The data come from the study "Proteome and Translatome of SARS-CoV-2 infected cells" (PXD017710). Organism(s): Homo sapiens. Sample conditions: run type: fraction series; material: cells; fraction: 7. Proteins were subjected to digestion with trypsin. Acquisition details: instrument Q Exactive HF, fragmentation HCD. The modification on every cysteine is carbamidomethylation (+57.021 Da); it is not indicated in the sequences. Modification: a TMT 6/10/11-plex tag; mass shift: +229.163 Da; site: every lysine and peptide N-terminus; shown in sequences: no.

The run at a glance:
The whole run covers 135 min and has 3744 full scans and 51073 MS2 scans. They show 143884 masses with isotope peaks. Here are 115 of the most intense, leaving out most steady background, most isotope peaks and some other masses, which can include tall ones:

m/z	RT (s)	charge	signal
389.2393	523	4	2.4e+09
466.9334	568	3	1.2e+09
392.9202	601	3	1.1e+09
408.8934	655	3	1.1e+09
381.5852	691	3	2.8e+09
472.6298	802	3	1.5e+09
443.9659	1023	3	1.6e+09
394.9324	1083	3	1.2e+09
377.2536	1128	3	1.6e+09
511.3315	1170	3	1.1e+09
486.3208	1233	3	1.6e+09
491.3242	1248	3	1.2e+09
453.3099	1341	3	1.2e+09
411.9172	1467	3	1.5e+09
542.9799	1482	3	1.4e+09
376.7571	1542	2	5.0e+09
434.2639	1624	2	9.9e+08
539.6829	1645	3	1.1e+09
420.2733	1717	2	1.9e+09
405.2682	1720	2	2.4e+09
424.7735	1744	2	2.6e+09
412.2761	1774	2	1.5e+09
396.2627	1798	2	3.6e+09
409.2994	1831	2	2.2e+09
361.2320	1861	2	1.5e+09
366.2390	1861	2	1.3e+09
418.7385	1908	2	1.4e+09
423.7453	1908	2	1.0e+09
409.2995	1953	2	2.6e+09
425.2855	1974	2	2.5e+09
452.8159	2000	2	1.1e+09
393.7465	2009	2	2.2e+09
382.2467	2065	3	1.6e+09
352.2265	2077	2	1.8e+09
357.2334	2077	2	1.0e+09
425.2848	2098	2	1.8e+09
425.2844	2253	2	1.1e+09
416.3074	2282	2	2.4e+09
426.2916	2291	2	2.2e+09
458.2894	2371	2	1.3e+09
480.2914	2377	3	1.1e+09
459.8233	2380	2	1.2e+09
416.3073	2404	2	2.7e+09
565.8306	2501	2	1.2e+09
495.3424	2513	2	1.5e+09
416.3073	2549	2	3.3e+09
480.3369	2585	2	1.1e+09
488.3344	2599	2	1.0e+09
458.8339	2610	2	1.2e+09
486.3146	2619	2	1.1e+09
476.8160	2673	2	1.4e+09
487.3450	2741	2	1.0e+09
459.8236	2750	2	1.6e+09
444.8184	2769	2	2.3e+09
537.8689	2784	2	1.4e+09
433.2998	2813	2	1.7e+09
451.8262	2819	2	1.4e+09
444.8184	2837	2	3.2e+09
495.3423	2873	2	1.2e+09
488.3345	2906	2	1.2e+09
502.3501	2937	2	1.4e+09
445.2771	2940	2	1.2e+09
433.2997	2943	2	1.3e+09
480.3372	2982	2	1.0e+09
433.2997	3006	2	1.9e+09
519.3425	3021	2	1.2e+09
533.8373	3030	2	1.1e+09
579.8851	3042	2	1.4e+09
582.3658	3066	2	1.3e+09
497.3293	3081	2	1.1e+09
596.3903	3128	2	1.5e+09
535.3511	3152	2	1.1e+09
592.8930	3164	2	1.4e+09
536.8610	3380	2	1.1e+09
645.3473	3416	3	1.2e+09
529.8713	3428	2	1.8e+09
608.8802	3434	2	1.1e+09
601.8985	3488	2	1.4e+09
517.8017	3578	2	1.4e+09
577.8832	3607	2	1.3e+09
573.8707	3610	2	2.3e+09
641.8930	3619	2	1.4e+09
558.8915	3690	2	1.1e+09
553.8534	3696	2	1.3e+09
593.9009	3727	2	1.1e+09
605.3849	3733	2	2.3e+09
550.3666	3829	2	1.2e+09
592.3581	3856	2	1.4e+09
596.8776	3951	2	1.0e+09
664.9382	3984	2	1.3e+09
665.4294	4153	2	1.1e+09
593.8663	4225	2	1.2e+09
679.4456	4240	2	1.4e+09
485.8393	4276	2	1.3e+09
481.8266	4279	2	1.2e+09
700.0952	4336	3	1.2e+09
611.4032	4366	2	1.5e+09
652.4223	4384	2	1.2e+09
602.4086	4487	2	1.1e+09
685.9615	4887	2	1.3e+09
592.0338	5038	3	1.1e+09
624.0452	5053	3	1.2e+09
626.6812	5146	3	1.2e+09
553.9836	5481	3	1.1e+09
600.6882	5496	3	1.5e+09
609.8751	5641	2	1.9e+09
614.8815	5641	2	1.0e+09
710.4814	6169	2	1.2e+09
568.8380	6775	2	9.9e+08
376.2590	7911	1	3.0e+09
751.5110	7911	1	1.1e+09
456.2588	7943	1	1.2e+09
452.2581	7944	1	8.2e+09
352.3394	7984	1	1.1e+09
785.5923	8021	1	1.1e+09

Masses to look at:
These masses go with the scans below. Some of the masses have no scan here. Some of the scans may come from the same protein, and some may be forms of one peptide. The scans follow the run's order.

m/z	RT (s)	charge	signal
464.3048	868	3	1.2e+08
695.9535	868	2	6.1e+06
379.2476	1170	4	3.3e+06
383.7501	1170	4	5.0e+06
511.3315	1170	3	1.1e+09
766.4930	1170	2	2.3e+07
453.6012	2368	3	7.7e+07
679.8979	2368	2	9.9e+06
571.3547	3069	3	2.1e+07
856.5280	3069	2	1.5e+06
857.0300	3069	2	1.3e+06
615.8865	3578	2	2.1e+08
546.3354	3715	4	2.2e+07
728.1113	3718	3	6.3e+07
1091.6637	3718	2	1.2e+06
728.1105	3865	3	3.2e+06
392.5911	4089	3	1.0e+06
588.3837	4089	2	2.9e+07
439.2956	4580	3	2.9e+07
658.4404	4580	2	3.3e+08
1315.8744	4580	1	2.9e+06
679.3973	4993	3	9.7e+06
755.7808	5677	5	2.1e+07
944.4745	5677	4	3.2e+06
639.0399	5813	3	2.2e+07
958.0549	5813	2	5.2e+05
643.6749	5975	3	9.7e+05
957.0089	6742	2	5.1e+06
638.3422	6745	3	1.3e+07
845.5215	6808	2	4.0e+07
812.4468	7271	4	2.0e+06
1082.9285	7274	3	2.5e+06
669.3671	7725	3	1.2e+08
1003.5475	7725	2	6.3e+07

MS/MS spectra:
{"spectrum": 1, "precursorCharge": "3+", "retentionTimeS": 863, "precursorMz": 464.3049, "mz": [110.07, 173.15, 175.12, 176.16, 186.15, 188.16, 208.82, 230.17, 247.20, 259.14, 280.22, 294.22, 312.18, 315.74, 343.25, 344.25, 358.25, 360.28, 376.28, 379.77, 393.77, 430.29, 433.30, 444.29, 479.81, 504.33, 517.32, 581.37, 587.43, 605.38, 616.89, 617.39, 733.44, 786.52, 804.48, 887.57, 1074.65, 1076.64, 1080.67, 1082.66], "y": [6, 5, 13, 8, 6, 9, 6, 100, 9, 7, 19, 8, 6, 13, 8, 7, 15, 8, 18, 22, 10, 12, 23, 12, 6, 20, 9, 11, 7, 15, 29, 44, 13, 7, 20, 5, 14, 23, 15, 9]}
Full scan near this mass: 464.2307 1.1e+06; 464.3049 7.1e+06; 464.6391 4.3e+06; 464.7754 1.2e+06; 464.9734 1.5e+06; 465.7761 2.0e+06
Top candidate: KAGATAGK
Confidence: 99%
Alternatives: none
Protein: Histone H1.3 (H1-3, P16402)
Assigned peaks:
230.17 intact tag
433.30 y2
504.33 y3
804.48 y7
376.28 y1
358.25 b3^2
605.38 y4
733.44 y6
444.29 b5^2
393.77 b4^2
294.22 b1^2
587.43 b1
786.52 b4
479.81 b6^2
887.57 b5

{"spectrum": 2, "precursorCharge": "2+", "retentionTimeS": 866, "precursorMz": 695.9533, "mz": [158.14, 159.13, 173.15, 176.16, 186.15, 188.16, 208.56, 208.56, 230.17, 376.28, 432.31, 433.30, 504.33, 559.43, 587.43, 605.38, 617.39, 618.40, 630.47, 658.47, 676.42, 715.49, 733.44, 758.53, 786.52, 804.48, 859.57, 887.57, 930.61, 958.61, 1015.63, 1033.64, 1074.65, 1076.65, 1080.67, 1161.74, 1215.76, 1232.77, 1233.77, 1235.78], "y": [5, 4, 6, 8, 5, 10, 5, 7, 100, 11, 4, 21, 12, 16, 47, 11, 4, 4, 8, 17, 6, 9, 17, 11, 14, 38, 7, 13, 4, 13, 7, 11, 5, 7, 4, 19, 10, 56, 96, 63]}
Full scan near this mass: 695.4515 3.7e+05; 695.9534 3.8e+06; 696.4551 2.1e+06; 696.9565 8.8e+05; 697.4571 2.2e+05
The same neutral mass as scan 1, at another charge and at about the same time. The peaks in common include that scan's b4, b5, y1, y2, y3, y4, y6 and y7.
Top candidate: KAGATAGK
Confidence: 99%
Alternatives: none
Protein: Histone H1.3 (H1-3, P16402)
Assigned peaks:
230.17 intact tag
587.43 b1
804.48 y7
433.30 y2
733.44 y6
658.47 b2
559.43 a1
786.52 b4
887.57 b5
958.61 b6
504.33 y3
758.53 a4
376.28 y1
605.38 y4
715.49 b3
630.47 a2
859.57 a5
1015.63 b7
676.42 y5
930.61 a6

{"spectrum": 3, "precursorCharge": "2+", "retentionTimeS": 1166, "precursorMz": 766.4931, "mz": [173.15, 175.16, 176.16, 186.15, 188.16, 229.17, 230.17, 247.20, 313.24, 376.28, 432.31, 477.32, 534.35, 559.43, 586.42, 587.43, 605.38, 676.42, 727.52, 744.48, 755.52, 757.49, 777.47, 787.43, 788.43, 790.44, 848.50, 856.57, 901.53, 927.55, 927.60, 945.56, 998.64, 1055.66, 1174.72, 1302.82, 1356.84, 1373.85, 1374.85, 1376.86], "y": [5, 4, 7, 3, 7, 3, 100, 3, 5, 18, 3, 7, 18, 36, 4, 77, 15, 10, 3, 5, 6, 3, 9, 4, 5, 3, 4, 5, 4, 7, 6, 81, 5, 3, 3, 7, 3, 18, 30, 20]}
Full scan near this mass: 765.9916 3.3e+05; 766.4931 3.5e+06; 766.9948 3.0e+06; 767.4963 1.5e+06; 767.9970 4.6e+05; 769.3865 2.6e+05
Top candidate: KPATAAGTK
Confidence: 99%
Alternatives: none
Protein: Histone H1.3 (H1-3, P16402)
Assigned peaks:
230.17 intact tag
945.56 y8
587.43 b1
559.43 a1
376.28 y1
534.35 y3
605.38 y4
676.42 y5
777.47 y6
477.32 y2
927.55 y8-H2O
927.60 b5
755.52 b3
856.57 b4
998.64 b6
848.50 y7
1055.66 b7
727.52 a3
757.49 precursor-H2O^2

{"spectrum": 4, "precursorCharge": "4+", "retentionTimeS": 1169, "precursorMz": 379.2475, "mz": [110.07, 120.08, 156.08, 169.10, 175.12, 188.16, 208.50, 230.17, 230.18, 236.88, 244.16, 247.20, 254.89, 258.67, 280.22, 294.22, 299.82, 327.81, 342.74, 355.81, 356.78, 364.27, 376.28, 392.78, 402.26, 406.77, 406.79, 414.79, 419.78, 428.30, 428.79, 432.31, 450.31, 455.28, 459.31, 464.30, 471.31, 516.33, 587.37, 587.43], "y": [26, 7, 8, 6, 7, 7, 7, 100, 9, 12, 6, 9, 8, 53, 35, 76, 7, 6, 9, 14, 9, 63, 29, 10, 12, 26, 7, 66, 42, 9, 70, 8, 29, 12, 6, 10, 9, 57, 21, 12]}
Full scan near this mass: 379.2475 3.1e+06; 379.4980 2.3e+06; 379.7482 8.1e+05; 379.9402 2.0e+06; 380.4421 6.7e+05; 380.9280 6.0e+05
Relative to scan 3, this peptide measures about 18.01 Da lighter. The peaks in common include that scan's b1 and y1. Shifted by that mass: that scan's y2 to 459.31, y3 to 516.33, y4 to 587.37.
Top candidate: KPATAAGT[-18.0106]K
Confidence: 90%
Alternatives: none
Protein: Histone H1.3 (H1-3, P16402)
Assigned peaks:
230.17 intact tag
294.22 b1^2
428.79 b4^2
516.33 y3
258.67 y3^2
419.78 b4-H2O^2
376.28 y1
587.37 y4
587.43 b1
464.30 b5^2
342.74 b2^2
459.31 y2
169.10 internal PA

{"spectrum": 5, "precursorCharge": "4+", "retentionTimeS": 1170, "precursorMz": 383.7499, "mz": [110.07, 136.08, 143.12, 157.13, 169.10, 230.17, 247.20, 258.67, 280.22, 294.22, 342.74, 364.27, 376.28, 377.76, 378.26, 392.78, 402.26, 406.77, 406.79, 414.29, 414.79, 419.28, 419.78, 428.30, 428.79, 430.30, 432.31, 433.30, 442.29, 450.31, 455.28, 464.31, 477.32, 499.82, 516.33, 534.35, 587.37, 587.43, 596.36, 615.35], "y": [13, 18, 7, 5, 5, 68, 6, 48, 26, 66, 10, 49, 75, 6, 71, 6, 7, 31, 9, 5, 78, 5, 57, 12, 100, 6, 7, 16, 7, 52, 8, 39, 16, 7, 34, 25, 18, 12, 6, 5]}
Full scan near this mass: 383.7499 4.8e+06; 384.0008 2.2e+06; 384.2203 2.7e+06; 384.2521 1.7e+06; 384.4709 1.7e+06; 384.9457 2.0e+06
Same neutral mass as scan 3, in a different charge state and at about the same time. Recurring here: that scan's b1, y1, y2 and y3.
Top candidate: KPATAAGTK
Confidence: 99%
Alternatives: none
Protein: Histone H1.3 (H1-3, P16402)
Assigned peaks:
428.79 b4^2
376.28 y1
378.26 b3^2
230.17 intact tag
294.22 b1^2
419.78 b4-H2O^2
258.67 y3-H2O^2
464.31 b5^2
516.33 y3-H2O
534.35 y3
587.37 y4-H2O
477.32 y2
587.43 b1
342.74 b2^2
499.82 b6^2
169.10 internal PA

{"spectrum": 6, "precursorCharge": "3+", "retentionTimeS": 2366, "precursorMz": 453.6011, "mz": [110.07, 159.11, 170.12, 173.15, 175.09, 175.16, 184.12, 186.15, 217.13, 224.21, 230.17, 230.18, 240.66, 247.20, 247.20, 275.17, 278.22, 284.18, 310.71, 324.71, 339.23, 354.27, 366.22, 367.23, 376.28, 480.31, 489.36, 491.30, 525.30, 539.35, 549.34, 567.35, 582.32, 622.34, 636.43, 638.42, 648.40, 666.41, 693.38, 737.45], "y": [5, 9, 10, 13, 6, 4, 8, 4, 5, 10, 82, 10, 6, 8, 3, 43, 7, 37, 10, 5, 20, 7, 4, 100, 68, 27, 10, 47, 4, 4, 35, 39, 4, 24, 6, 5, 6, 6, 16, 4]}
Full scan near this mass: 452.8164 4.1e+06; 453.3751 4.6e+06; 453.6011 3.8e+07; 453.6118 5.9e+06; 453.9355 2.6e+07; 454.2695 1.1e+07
Top candidate: HISVAMDK
Confidence: 99%
Alternatives: none
Protein: Beta-1,4-galactosyltransferase 1 (B4GALT1, P15291)
Assigned peaks:
367.23 b1
230.17 intact tag
376.28 y1
491.30 y2
275.17 b3-H2O^2
567.35 b3
284.18 b3^2
549.34 b3-H2O
480.31 b2
622.34 y3
339.23 a1
693.38 y4
184.12 b1^2
240.66 b2^2
666.41 b4
648.40 b4-H2O
638.42 a4
110.07 imm H
324.71 b4-H2O^2
737.45 b5
539.35 a3

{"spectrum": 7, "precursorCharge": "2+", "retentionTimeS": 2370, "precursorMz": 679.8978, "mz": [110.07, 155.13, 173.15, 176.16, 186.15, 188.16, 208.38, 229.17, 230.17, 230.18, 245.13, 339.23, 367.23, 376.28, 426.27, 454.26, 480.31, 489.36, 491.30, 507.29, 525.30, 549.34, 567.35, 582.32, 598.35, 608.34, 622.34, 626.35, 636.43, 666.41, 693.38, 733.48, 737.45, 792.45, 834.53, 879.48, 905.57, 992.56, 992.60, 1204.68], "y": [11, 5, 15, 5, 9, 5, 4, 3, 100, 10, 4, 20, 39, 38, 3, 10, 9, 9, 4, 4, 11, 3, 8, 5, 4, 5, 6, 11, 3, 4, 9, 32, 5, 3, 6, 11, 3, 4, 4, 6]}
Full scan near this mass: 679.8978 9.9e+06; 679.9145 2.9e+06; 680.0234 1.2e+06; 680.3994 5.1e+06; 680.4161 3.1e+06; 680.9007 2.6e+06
The same neutral mass as scan 6, at another charge and at about the same time. The peaks in common include scan 6's b2, b3, b4, b5, y1, y2, y3 and y4.
Top candidate: HISVAMDK
Confidence: 99%
Alternatives: none
Protein: Beta-1,4-galactosyltransferase 1 (B4GALT1, P15291)
Assigned peaks:
230.17 intact tag
367.23 b1
376.28 y1
339.23 a1
879.48 y6
110.07 imm H
693.38 y4
480.31 b2
567.35 b3
622.34 y3
737.45 b5
491.30 y2
992.56 y7
666.41 b4
792.45 y5
549.34 b3-H2O

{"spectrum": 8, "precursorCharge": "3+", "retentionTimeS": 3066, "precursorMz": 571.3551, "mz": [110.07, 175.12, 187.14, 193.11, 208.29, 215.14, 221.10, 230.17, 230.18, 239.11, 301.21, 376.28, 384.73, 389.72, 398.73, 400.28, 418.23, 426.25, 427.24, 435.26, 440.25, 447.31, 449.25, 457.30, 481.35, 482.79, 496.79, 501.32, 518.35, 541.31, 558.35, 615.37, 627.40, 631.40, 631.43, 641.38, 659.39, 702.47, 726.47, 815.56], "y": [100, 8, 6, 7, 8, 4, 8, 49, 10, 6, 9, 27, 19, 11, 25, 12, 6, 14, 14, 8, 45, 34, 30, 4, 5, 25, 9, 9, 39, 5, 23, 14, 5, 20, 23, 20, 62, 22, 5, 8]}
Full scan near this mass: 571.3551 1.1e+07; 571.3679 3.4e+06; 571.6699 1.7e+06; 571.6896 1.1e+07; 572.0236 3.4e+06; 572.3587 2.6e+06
Top candidate: AVTGTHTLALAAK
Confidence: 99%
Alternatives: none
Protein: Translation initiation factor eIF2B subunit beta (EIF2B2, P49770)
Assigned peaks:
110.07 imm H
659.39 b5
230.17 intact tag
440.25 b7-H2O^2
518.35 y3
447.31 y2
449.25 b7^2
376.28 y1
398.73 b6^2
631.43 y4
558.35 b4
702.47 y5
631.40 a5
641.38 b5-H2O
400.28 b2
389.72 b6-H2O^2
301.21 b1
501.32 b3
496.79 b8-H2O^2
815.56 y6
221.10 internal TH-H2O
187.14 internal TL-CO
239.11 internal TH
541.31 b9^2
215.14 internal TL

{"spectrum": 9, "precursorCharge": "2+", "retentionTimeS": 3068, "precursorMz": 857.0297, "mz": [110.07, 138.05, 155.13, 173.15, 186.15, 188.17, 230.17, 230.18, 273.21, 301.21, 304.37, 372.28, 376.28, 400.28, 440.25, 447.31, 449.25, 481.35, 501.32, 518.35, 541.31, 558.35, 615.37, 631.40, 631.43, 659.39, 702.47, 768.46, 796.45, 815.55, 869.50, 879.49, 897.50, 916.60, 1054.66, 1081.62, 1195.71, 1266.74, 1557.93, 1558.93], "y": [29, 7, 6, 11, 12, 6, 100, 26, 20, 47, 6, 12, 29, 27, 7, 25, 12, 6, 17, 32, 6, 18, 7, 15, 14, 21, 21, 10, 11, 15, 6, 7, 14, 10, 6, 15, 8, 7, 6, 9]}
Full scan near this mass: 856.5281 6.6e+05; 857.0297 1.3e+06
Top candidate: AVTGTHTLALAAK at M+1
Confidence: 99%
Alternatives: none
Protein: Translation initiation factor eIF2B subunit beta (EIF2B2, P49770)
Assigned peaks:
230.17 intact tag
301.21 b1
518.35 y3
110.07 imm H
376.28 y1
400.28 b2
447.31 y2
659.39 b5
702.47 y5
273.21 a1
558.35 b4
501.32 b3
815.55 y6
1081.62 b9
631.40 a5
631.43 y4
897.50 b7
372.28 a2
449.25 b7^2
796.45 b6
768.46 a6
916.60 y7
440.25 b7-H2O^2
879.49 b7-H2O
541.31 b9^2
869.50 a7

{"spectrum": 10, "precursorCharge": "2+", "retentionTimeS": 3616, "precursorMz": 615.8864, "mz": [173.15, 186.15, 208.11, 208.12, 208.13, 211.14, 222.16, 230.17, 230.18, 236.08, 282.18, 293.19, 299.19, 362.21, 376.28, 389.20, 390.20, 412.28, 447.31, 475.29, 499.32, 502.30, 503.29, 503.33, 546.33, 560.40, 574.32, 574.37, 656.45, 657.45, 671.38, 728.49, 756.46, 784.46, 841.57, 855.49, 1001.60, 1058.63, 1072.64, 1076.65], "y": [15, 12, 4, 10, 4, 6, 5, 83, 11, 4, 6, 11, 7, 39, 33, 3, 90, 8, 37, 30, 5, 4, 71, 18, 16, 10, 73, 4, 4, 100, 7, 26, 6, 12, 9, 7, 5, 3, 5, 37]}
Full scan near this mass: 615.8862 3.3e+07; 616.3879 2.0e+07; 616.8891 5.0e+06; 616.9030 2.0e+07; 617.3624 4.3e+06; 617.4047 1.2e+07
Top candidate: unassigned

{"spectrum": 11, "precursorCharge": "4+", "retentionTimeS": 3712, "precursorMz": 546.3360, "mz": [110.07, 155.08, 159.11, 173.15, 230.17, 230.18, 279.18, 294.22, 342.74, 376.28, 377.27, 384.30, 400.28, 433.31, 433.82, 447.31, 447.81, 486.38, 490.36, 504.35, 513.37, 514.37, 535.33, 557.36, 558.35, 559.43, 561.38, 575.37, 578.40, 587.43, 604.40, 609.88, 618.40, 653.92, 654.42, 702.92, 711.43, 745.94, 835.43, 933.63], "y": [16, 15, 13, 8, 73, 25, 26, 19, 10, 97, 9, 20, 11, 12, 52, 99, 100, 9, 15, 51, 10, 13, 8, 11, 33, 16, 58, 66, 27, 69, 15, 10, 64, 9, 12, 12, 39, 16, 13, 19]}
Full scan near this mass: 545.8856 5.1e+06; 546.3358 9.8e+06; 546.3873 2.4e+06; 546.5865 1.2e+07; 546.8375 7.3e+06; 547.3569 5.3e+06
Top candidate: KPPLLNNADSVQAK
Confidence: 99%
Alternatives: none
Protein: Poly [ADP-ribose] polymerase 1 (PARP1, P09874)
Assigned peaks:
447.81 b4^2
447.31 y2
376.28 y1
230.17 intact tag
587.43 b1
575.37 y3
618.40 b7^2
561.38 b6^2
504.35 b5^2
711.43 b9^2
558.35 y3-NH3
294.22 b1^2
559.43 a1
745.94 b10-H2O^2
702.92 b9-NH3^2
654.42 b8^2 M+1
557.36 y3-H2O
342.74 b2^2
609.88 b7-NH3^2
653.92 b8^2
535.33 internal PPLLN

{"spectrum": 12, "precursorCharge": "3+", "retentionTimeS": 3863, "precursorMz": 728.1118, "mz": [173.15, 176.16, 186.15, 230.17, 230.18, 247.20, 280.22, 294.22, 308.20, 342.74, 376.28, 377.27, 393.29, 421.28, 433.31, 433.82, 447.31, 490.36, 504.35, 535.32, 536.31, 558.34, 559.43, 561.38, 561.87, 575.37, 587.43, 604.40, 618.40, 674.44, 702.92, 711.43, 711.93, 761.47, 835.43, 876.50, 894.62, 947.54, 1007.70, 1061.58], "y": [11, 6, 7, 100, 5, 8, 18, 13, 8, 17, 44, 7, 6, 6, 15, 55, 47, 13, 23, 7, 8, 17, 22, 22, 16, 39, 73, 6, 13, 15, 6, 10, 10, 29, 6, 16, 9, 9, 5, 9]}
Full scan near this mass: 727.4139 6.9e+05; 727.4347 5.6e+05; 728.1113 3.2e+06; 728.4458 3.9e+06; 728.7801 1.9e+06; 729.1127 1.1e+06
Same neutral mass as scan 11, in a different charge state, but 3 min later. The peaks in common include scan 11's b2^2, b5^2, b6^2, b7^2, b9^2, y1, y2 and y3.
Top candidate: KPPLLNNADSVQAK
Confidence: 99%
Alternatives: none
Protein: Poly [ADP-ribose] polymerase 1 (PARP1, P09874)
Assigned peaks:
230.17 intact tag
587.43 b1
447.31 y2
376.28 y1
575.37 y3
761.47 y5
504.35 b5^2
559.43 a1
561.38 b6^2
342.74 b2^2
558.34 y3-NH3
876.50 y6
674.44 y4
618.40 b7^2
294.22 b1^2
711.93 b9^2 M+1
711.43 b9^2
1061.58 y8
894.62 b4
947.54 y7
308.20 internal PPL
535.32 internal PPLLN
421.28 internal PPLL
702.92 b9-NH3^2
1007.70 b5

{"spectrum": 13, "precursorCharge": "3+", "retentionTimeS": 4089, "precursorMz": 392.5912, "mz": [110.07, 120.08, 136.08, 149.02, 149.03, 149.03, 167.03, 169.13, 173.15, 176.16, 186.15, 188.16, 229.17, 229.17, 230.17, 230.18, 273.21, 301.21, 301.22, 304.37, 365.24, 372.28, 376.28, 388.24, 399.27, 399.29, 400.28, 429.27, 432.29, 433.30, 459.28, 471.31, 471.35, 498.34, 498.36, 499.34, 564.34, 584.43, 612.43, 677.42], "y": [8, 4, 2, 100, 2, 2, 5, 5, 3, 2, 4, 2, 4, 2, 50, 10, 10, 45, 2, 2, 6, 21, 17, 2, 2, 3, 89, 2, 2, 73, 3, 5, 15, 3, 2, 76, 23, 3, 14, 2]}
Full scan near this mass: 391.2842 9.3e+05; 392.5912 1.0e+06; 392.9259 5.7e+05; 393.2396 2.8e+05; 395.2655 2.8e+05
Top candidate: AVVLMGK
Confidence: 99%
Alternatives: none
Protein: Large ribosomal subunit protein uL10 (RPLP0, P05388)
Assigned peaks:
400.28 b2
499.34 b3
433.30 y2
230.17 intact tag
301.21 b1
564.34 y3
372.28 a2
376.28 y1
471.35 a3
612.43 b4
273.21 a1
584.43 a4
677.42 y4

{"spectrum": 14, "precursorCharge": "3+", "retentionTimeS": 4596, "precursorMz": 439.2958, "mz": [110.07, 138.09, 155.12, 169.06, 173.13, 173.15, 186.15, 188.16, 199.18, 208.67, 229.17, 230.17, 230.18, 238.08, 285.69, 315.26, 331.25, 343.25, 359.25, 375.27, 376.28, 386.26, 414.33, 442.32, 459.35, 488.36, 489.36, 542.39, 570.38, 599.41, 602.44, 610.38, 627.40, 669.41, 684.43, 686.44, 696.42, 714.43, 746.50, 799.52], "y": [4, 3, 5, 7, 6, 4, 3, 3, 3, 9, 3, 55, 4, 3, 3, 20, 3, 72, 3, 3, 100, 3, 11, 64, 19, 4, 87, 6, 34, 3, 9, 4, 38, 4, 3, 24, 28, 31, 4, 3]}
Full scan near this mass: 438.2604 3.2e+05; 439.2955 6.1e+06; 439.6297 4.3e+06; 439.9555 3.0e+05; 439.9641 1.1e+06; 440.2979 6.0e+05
Top candidate: LVQGSILK
Confidence: 99%
Alternatives: none
Protein: Proliferating cell nuclear antigen (PCNA, P12004)
Assigned peaks:
376.28 y1
489.36 y2
343.25 b1
442.32 b2
230.17 intact tag
627.40 b4
570.38 b3
714.43 b5
696.42 b5-H2O
686.44 a5
315.26 a1
414.33 a2
602.44 y3
542.39 a3
610.38 b4-NH3
746.50 y5
599.41 a4
359.25 y1-NH3

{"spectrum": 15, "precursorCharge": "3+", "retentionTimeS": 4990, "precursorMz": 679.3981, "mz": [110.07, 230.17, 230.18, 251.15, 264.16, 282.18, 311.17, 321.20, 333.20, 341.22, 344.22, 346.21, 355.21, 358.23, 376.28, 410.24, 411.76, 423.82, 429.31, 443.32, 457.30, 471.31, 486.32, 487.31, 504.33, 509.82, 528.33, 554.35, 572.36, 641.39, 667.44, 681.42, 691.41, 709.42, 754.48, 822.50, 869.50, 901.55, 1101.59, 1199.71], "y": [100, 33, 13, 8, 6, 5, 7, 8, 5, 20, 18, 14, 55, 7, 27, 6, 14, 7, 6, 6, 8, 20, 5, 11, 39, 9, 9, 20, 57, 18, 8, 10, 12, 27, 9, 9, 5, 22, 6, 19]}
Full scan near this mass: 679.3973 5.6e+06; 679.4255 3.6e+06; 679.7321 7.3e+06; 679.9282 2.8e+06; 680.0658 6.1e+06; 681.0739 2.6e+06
Top candidate: AGLTHIITMDLHQK
Confidence: 50%
Alternatives: AGLTHLITMDLHQK, probability 50%
Leucine and isoleucine cannot be told apart here.
Protein: Phosphoribosyl pyrophosphate synthase-associated protein 2 (PRPSAP2, O60256) (or a close relative)
Assigned peaks for the leading candidate:
110.07 imm H
572.36 b4
355.21 b5^2
504.33 y2
230.17 intact tag
376.28 y1
709.42 b5
471.31 b3
554.35 b4-H2O
641.39 y3
411.76 b6^2
346.21 b5-H2O^2
691.41 b5-H2O
487.31 y2-NH3
681.42 a5
822.50 b6
509.82 b8-H2O^2
754.48 y4
251.15 internal HI
321.20 y3^2
358.23 b2
443.32 a3
1101.59 y7
869.50 y5
486.32 y2-H2O

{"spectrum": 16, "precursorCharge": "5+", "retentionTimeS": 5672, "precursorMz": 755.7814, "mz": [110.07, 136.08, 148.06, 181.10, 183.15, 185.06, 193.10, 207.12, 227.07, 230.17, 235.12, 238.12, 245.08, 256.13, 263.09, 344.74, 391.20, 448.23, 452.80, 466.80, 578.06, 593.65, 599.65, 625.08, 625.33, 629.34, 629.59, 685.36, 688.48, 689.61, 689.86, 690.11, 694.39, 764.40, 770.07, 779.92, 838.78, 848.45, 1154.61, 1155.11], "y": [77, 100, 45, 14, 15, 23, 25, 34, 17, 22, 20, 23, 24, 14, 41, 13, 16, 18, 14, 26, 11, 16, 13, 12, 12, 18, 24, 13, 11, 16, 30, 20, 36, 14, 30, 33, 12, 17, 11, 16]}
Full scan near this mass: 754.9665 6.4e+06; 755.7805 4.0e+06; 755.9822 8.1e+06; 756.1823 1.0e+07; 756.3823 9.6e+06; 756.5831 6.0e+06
Top candidate: TKPFPWGDGNHTLFHNPHVNPLPTGYEDE
Confidence: 90%
Alternatives: none
Protein: Cytochrome c oxidase subunit 6A1, mitochondrial (COX6A1, P12074)
Assigned peaks:
136.08 imm Y
110.07 imm H
148.06 y1
263.09 y2
694.39 b8^2
207.12 internal PH-CO
779.92 b10^2
770.07 b16^3
466.80 b4^2
245.08 y2-H2O
238.12 internal PTG-H2O
230.17 intact tag
235.12 internal PH
448.23 internal NPHV
848.45 b11^2
1155.11 b16^2 M+1
256.13 internal PTG
599.65 b12^3
344.74 b2^2
688.48 b2
1154.61 b16^2

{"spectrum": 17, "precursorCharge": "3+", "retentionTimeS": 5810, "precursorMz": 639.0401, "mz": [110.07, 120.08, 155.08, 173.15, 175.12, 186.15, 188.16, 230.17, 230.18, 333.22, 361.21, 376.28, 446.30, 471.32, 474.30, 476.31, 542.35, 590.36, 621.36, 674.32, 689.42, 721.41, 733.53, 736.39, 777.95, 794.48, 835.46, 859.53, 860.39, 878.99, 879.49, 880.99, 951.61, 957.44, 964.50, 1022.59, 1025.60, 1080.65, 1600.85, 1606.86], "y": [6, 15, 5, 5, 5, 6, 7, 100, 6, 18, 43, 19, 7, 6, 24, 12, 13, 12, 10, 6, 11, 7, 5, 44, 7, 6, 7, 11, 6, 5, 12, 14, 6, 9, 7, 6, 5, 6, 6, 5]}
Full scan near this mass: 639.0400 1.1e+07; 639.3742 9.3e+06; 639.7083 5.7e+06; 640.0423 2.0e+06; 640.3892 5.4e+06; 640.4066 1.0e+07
Top candidate: MIFDVESMKK
Confidence: 99%
Alternatives: none
Protein: Poly [ADP-ribose] polymerase 1 (PARP1, P09874)
Assigned peaks:
230.17 intact tag
736.39 b4
361.21 b1
474.30 b2
376.28 y1
333.22 a1
120.08 imm F
476.31 y4^2
590.36 y6^2
621.36 b3
721.41 y8^2
446.30 a2
835.46 b5
964.50 b6
777.95 y9^2
1080.65 y5
951.61 y4
733.53 y2

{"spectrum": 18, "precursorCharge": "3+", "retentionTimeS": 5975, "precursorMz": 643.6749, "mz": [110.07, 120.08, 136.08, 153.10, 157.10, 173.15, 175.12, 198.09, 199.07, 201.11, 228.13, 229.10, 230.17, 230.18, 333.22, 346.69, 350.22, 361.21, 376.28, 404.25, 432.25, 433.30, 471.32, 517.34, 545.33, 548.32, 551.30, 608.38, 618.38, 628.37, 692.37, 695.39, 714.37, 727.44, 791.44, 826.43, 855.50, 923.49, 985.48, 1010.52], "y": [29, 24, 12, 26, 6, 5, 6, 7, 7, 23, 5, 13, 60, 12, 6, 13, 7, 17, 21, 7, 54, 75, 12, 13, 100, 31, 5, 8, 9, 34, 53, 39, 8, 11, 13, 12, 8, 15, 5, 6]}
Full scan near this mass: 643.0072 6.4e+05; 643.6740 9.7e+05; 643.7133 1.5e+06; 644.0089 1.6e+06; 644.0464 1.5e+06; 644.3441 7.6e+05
Top candidate: MAIM[+15.9949]VQSPMFDGK
Confidence: 99%
Alternatives: none
Protein: Poly [ADP-ribose] polymerase 1 (PARP1, P09874)
Assigned peaks:
545.33 b3
433.30 y2
230.17 intact tag
432.25 b2
692.37 b4
695.39 y4
628.37 b4-CH4SO
548.32 y3
120.08 imm F
201.11 internal PM-CO
376.28 y1
361.21 b1
923.49 y6
517.34 a3
229.10 internal PM
791.44 b5
826.43 y5
727.44 b5-CH4SO
855.50 b6-CH4SO
404.25 a2
1010.52 y7
333.22 a1
228.13 internal VQ

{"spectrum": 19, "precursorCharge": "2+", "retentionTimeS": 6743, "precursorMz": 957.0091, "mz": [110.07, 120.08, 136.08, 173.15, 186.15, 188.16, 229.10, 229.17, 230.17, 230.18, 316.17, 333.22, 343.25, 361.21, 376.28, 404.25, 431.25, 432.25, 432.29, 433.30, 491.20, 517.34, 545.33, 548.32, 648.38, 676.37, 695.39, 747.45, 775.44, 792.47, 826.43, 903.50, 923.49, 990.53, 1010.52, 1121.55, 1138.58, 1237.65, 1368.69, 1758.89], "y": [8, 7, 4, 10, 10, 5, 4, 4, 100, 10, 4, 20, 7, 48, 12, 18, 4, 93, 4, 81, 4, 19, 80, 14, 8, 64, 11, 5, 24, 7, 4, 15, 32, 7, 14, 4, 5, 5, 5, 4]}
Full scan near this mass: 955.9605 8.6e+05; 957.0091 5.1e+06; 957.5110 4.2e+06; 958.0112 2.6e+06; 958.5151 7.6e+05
Compared with scan 18, the neutral mass is about 16.00 Da lighter. Recurring here: scan 18's b3, y1, y2, y3, y4, y5, y6 and y7. Shifted by that mass: that scan's b4 to 676.37, b5 to 775.44.
Top candidate: MAIMVQSPMFDGK
Confidence: 99%
Alternatives: none
Protein: Poly [ADP-ribose] polymerase 1 (PARP1, P09874)
Assigned peaks:
230.17 intact tag
432.25 b2
433.30 y2
545.33 b3
676.37 b4
361.21 b1
923.49 y6
775.44 b5
333.22 a1
517.34 a3
404.25 a2
903.50 b6
1010.52 y7
548.32 y3
376.28 y1
695.39 y4
648.38 a4
990.53 b7
120.08 imm F
1237.65 y9
747.45 a5
1138.58 y8
1368.69 y10
1121.55 y8-NH3
316.17 internal AIM
826.43 y5
491.20 internal PMFD
229.10 internal PM

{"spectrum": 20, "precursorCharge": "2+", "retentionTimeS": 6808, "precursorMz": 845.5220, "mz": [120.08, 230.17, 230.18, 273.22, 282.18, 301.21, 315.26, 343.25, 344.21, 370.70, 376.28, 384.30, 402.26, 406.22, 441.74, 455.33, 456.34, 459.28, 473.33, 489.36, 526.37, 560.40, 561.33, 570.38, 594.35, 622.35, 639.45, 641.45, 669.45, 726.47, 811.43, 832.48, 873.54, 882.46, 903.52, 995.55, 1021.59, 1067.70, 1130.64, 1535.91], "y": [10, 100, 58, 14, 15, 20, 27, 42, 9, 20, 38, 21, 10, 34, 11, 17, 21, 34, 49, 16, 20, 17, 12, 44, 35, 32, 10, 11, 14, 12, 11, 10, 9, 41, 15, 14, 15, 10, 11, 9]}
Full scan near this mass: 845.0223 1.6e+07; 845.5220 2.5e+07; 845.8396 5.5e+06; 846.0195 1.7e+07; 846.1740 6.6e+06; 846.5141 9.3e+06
Top candidate: LLNVGFQEALK
Confidence: 99%
Alternatives: none
Protein: Beta-1,4-galactosyltransferase 1 (B4GALT1, P15291)
Assigned peaks:
230.17 intact tag
570.38 b3
343.25 b1
376.28 y1
315.26 a1
456.34 b2
560.40 y3
489.36 y2
1021.59 y7
669.45 b4
726.47 b5
1130.64 b8
641.45 a4
120.08 imm F
873.54 b6

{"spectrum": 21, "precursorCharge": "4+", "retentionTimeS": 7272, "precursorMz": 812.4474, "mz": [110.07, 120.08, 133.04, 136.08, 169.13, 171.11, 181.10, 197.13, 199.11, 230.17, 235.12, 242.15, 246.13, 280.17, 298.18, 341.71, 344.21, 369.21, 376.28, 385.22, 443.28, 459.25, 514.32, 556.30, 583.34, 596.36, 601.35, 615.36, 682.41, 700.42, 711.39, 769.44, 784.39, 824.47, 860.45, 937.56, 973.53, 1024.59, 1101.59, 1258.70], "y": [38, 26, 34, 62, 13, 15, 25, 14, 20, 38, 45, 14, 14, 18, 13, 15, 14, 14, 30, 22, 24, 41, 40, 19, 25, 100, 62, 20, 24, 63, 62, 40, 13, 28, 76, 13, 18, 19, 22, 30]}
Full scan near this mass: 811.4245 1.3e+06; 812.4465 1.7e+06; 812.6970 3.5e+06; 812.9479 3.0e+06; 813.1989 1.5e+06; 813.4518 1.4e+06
Top candidate: NVASVCLQIGYPTVASVPHSIIN[+0.9840]GYK
Confidence: 99%
Alternatives: none
Protein: Large ribosomal subunit protein uL10 (RPLP0, P05388)
Assigned peaks:
596.36 y3
860.45 b6
700.42 b5
136.08 imm Y
711.39 y4
601.35 b4
235.12 internal PH
514.32 b3
230.17 intact tag
110.07 imm H
133.04 imm C(cam)
1258.70 y9
376.28 y1
824.47 y5
583.34 b4-H2O
181.10 internal PT-H2O
443.28 b2
682.41 b5-H2O
1101.59 b8
199.11 internal PT
1024.59 y7
973.53 b7
280.17 internal PTV-H2O
171.11 internal VA
197.13 internal VP
242.15 internal LQ
369.21 internal PTVA
344.21 b1
169.13 internal VP-CO
937.56 y6
298.18 internal PTV

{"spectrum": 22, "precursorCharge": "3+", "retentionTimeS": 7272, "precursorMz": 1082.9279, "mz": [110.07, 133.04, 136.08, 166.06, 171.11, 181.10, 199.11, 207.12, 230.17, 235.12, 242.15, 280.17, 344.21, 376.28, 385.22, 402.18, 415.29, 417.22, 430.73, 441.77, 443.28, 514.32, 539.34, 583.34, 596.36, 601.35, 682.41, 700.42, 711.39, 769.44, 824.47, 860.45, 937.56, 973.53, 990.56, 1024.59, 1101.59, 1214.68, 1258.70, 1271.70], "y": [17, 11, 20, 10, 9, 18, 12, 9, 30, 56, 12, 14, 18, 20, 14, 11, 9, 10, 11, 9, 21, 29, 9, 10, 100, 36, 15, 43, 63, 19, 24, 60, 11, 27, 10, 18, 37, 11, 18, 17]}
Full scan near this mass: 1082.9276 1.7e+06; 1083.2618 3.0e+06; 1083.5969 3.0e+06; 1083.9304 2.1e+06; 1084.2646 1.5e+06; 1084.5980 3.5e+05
The same neutral mass as scan 21, in a different charge state and at about the same time. The peaks in common include that scan's b8, y1, y3, y4, y5, y6, y7 and y9.
Top candidate: NVASVCLQIGYPTVASVPHSIIN[+0.9840]GYK
Confidence: 99%
Alternatives: none
Protein: Large ribosomal subunit protein uL10 (RPLP0, P05388)
Assigned peaks:
596.36 y3
711.39 y4
860.45 b6
235.12 internal PH
700.42 b5
1101.59 b8
601.35 b4
230.17 intact tag
514.32 b3
973.53 b7
824.47 y5
443.28 b2
376.28 y1
136.08 imm Y
1258.70 y9
1024.59 y7
344.21 b1
181.10 internal PT-H2O
110.07 imm H
1271.70 b10
682.41 b5-H2O
199.11 internal PT
242.15 internal LQ
937.56 y6
133.04 imm C(cam)
1214.68 b9
402.18 internal CLQ
583.34 b4-H2O
207.12 internal PH-CO
415.29 a2
539.34 y2
171.11 internal VA

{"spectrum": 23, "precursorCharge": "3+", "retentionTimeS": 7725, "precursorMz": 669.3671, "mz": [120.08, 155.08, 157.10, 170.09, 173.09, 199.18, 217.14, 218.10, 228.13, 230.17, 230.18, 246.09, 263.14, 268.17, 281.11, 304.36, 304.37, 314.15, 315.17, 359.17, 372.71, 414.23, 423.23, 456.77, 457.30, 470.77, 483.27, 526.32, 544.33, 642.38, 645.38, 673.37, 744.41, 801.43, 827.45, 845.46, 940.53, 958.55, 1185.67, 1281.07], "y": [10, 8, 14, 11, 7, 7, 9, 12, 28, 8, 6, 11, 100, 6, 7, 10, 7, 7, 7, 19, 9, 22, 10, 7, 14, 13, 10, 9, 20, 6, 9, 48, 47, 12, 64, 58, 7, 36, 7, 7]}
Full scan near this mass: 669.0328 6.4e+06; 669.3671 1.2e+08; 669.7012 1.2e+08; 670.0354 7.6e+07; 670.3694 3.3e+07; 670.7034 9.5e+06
Top candidate: VGASEATLLNMLNISPF
Confidence: 99%
Alternatives: none
Protein: Large ribosomal subunit protein uL10 (RPLP0, P05388) (or a close relative)
Assigned peaks:
263.14 y2
827.45 b7-H2O
845.46 b7
673.37 b5
744.41 b6
958.55 b8
228.13 internal LN
544.33 b4
359.17 internal LNM
457.30 b3
218.10 internal NM-CO
246.09 internal NM
120.08 imm F
526.32 b4-H2O
645.38 a5
155.08 internal AT-H2O
230.17 intact tag
173.09 internal AT
315.17 internal NIS
940.53 b8-H2O
1185.67 b10

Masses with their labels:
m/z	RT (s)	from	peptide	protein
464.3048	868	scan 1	KAGATAGK	H1-3
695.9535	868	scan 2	KAGATAGK	H1-3
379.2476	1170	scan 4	KPATAAGT[-18.0106]K	H1-3
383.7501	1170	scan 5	KPATAAGTK	H1-3
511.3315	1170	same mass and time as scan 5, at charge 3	KPATAAGTK	H1-3
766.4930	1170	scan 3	KPATAAGTK	H1-3
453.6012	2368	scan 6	HISVAMDK	B4GALT1
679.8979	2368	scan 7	HISVAMDK	B4GALT1
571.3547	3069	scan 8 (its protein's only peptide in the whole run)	AVTGTHTLALAAK	EIF2B2 (rests on one peptide)
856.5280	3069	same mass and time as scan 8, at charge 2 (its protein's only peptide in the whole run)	AVTGTHTLALAAK	EIF2B2 (rests on one peptide)
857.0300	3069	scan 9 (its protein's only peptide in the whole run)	AVTGTHTLALAAK at M+1	EIF2B2 (rests on one peptide)
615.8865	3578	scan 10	unlabelled	-
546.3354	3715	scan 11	KPPLLNNADSVQAK	PARP1
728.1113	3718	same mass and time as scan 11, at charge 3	KPPLLNNADSVQAK	PARP1
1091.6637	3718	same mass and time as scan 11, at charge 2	KPPLLNNADSVQAK	PARP1
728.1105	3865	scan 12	KPPLLNNADSVQAK	PARP1
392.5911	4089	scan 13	AVVLMGK	RPLP0
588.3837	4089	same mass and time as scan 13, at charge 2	AVVLMGK	RPLP0
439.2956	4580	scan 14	LVQGSILK	PCNA
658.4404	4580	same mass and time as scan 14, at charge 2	LVQGSILK	PCNA
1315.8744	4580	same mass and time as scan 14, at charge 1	LVQGSILK	PCNA
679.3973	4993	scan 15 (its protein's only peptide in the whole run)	AGLTHIITMDLHQK (I or L uncertain)	PRPSAP2 (or a close relative) (rests on one peptide)
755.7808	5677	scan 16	TKPFPWGDGNHTLFHNPHVNPLPTGYEDE	COX6A1
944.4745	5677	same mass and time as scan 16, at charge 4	TKPFPWGDGNHTLFHNPHVNPLPTGYEDE	COX6A1
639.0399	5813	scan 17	MIFDVESMKK	PARP1
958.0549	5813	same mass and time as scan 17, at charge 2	MIFDVESMKK	PARP1
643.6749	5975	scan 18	MAIM[+15.9949]VQSPMFDGK	PARP1
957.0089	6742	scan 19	MAIMVQSPMFDGK	PARP1
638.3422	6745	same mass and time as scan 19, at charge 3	MAIMVQSPMFDGK	PARP1
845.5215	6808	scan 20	LLNVGFQEALK	B4GALT1
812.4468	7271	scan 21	NVASVCLQIGYPTVASVPHSIIN[+0.9840]GYK	RPLP0
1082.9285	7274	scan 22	NVASVCLQIGYPTVASVPHSIIN[+0.9840]GYK	RPLP0
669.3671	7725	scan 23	VGASEATLLNMLNISPF	RPLP0 (or a close relative)
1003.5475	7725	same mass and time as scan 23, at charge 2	VGASEATLLNMLNISPF	RPLP0 (or a close relative)

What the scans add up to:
- Scans 1, 2, 3, 4 and 5: 2 peptides of Histone H1.3 (H1-3, P16402). These scans cover residues 26-33 and 161-169 of its 221 residues.
- Scans 6, 7 and 20: 2 peptides of Beta-1,4-galactosyltransferase 1 (B4GALT1, P15291). These scans cover residues 227-237 and 268-275 of its 398 residues.
- Scans 11, 12, 17, 18 and 19: 3 peptides of Poly [ADP-ribose] polymerase 1 (PARP1, P09874). These scans cover residues 35-47, 675-684 and 748-761 of its 1014 residues.
- Scans 13, 21, 22 and 23: 3 peptides of Large ribosomal subunit protein uL10 (RPLP0, P05388). These scans cover residues 51-57, 167-183 and 221-246 of its 317 residues. 1 of the peptides could also come from a close relative.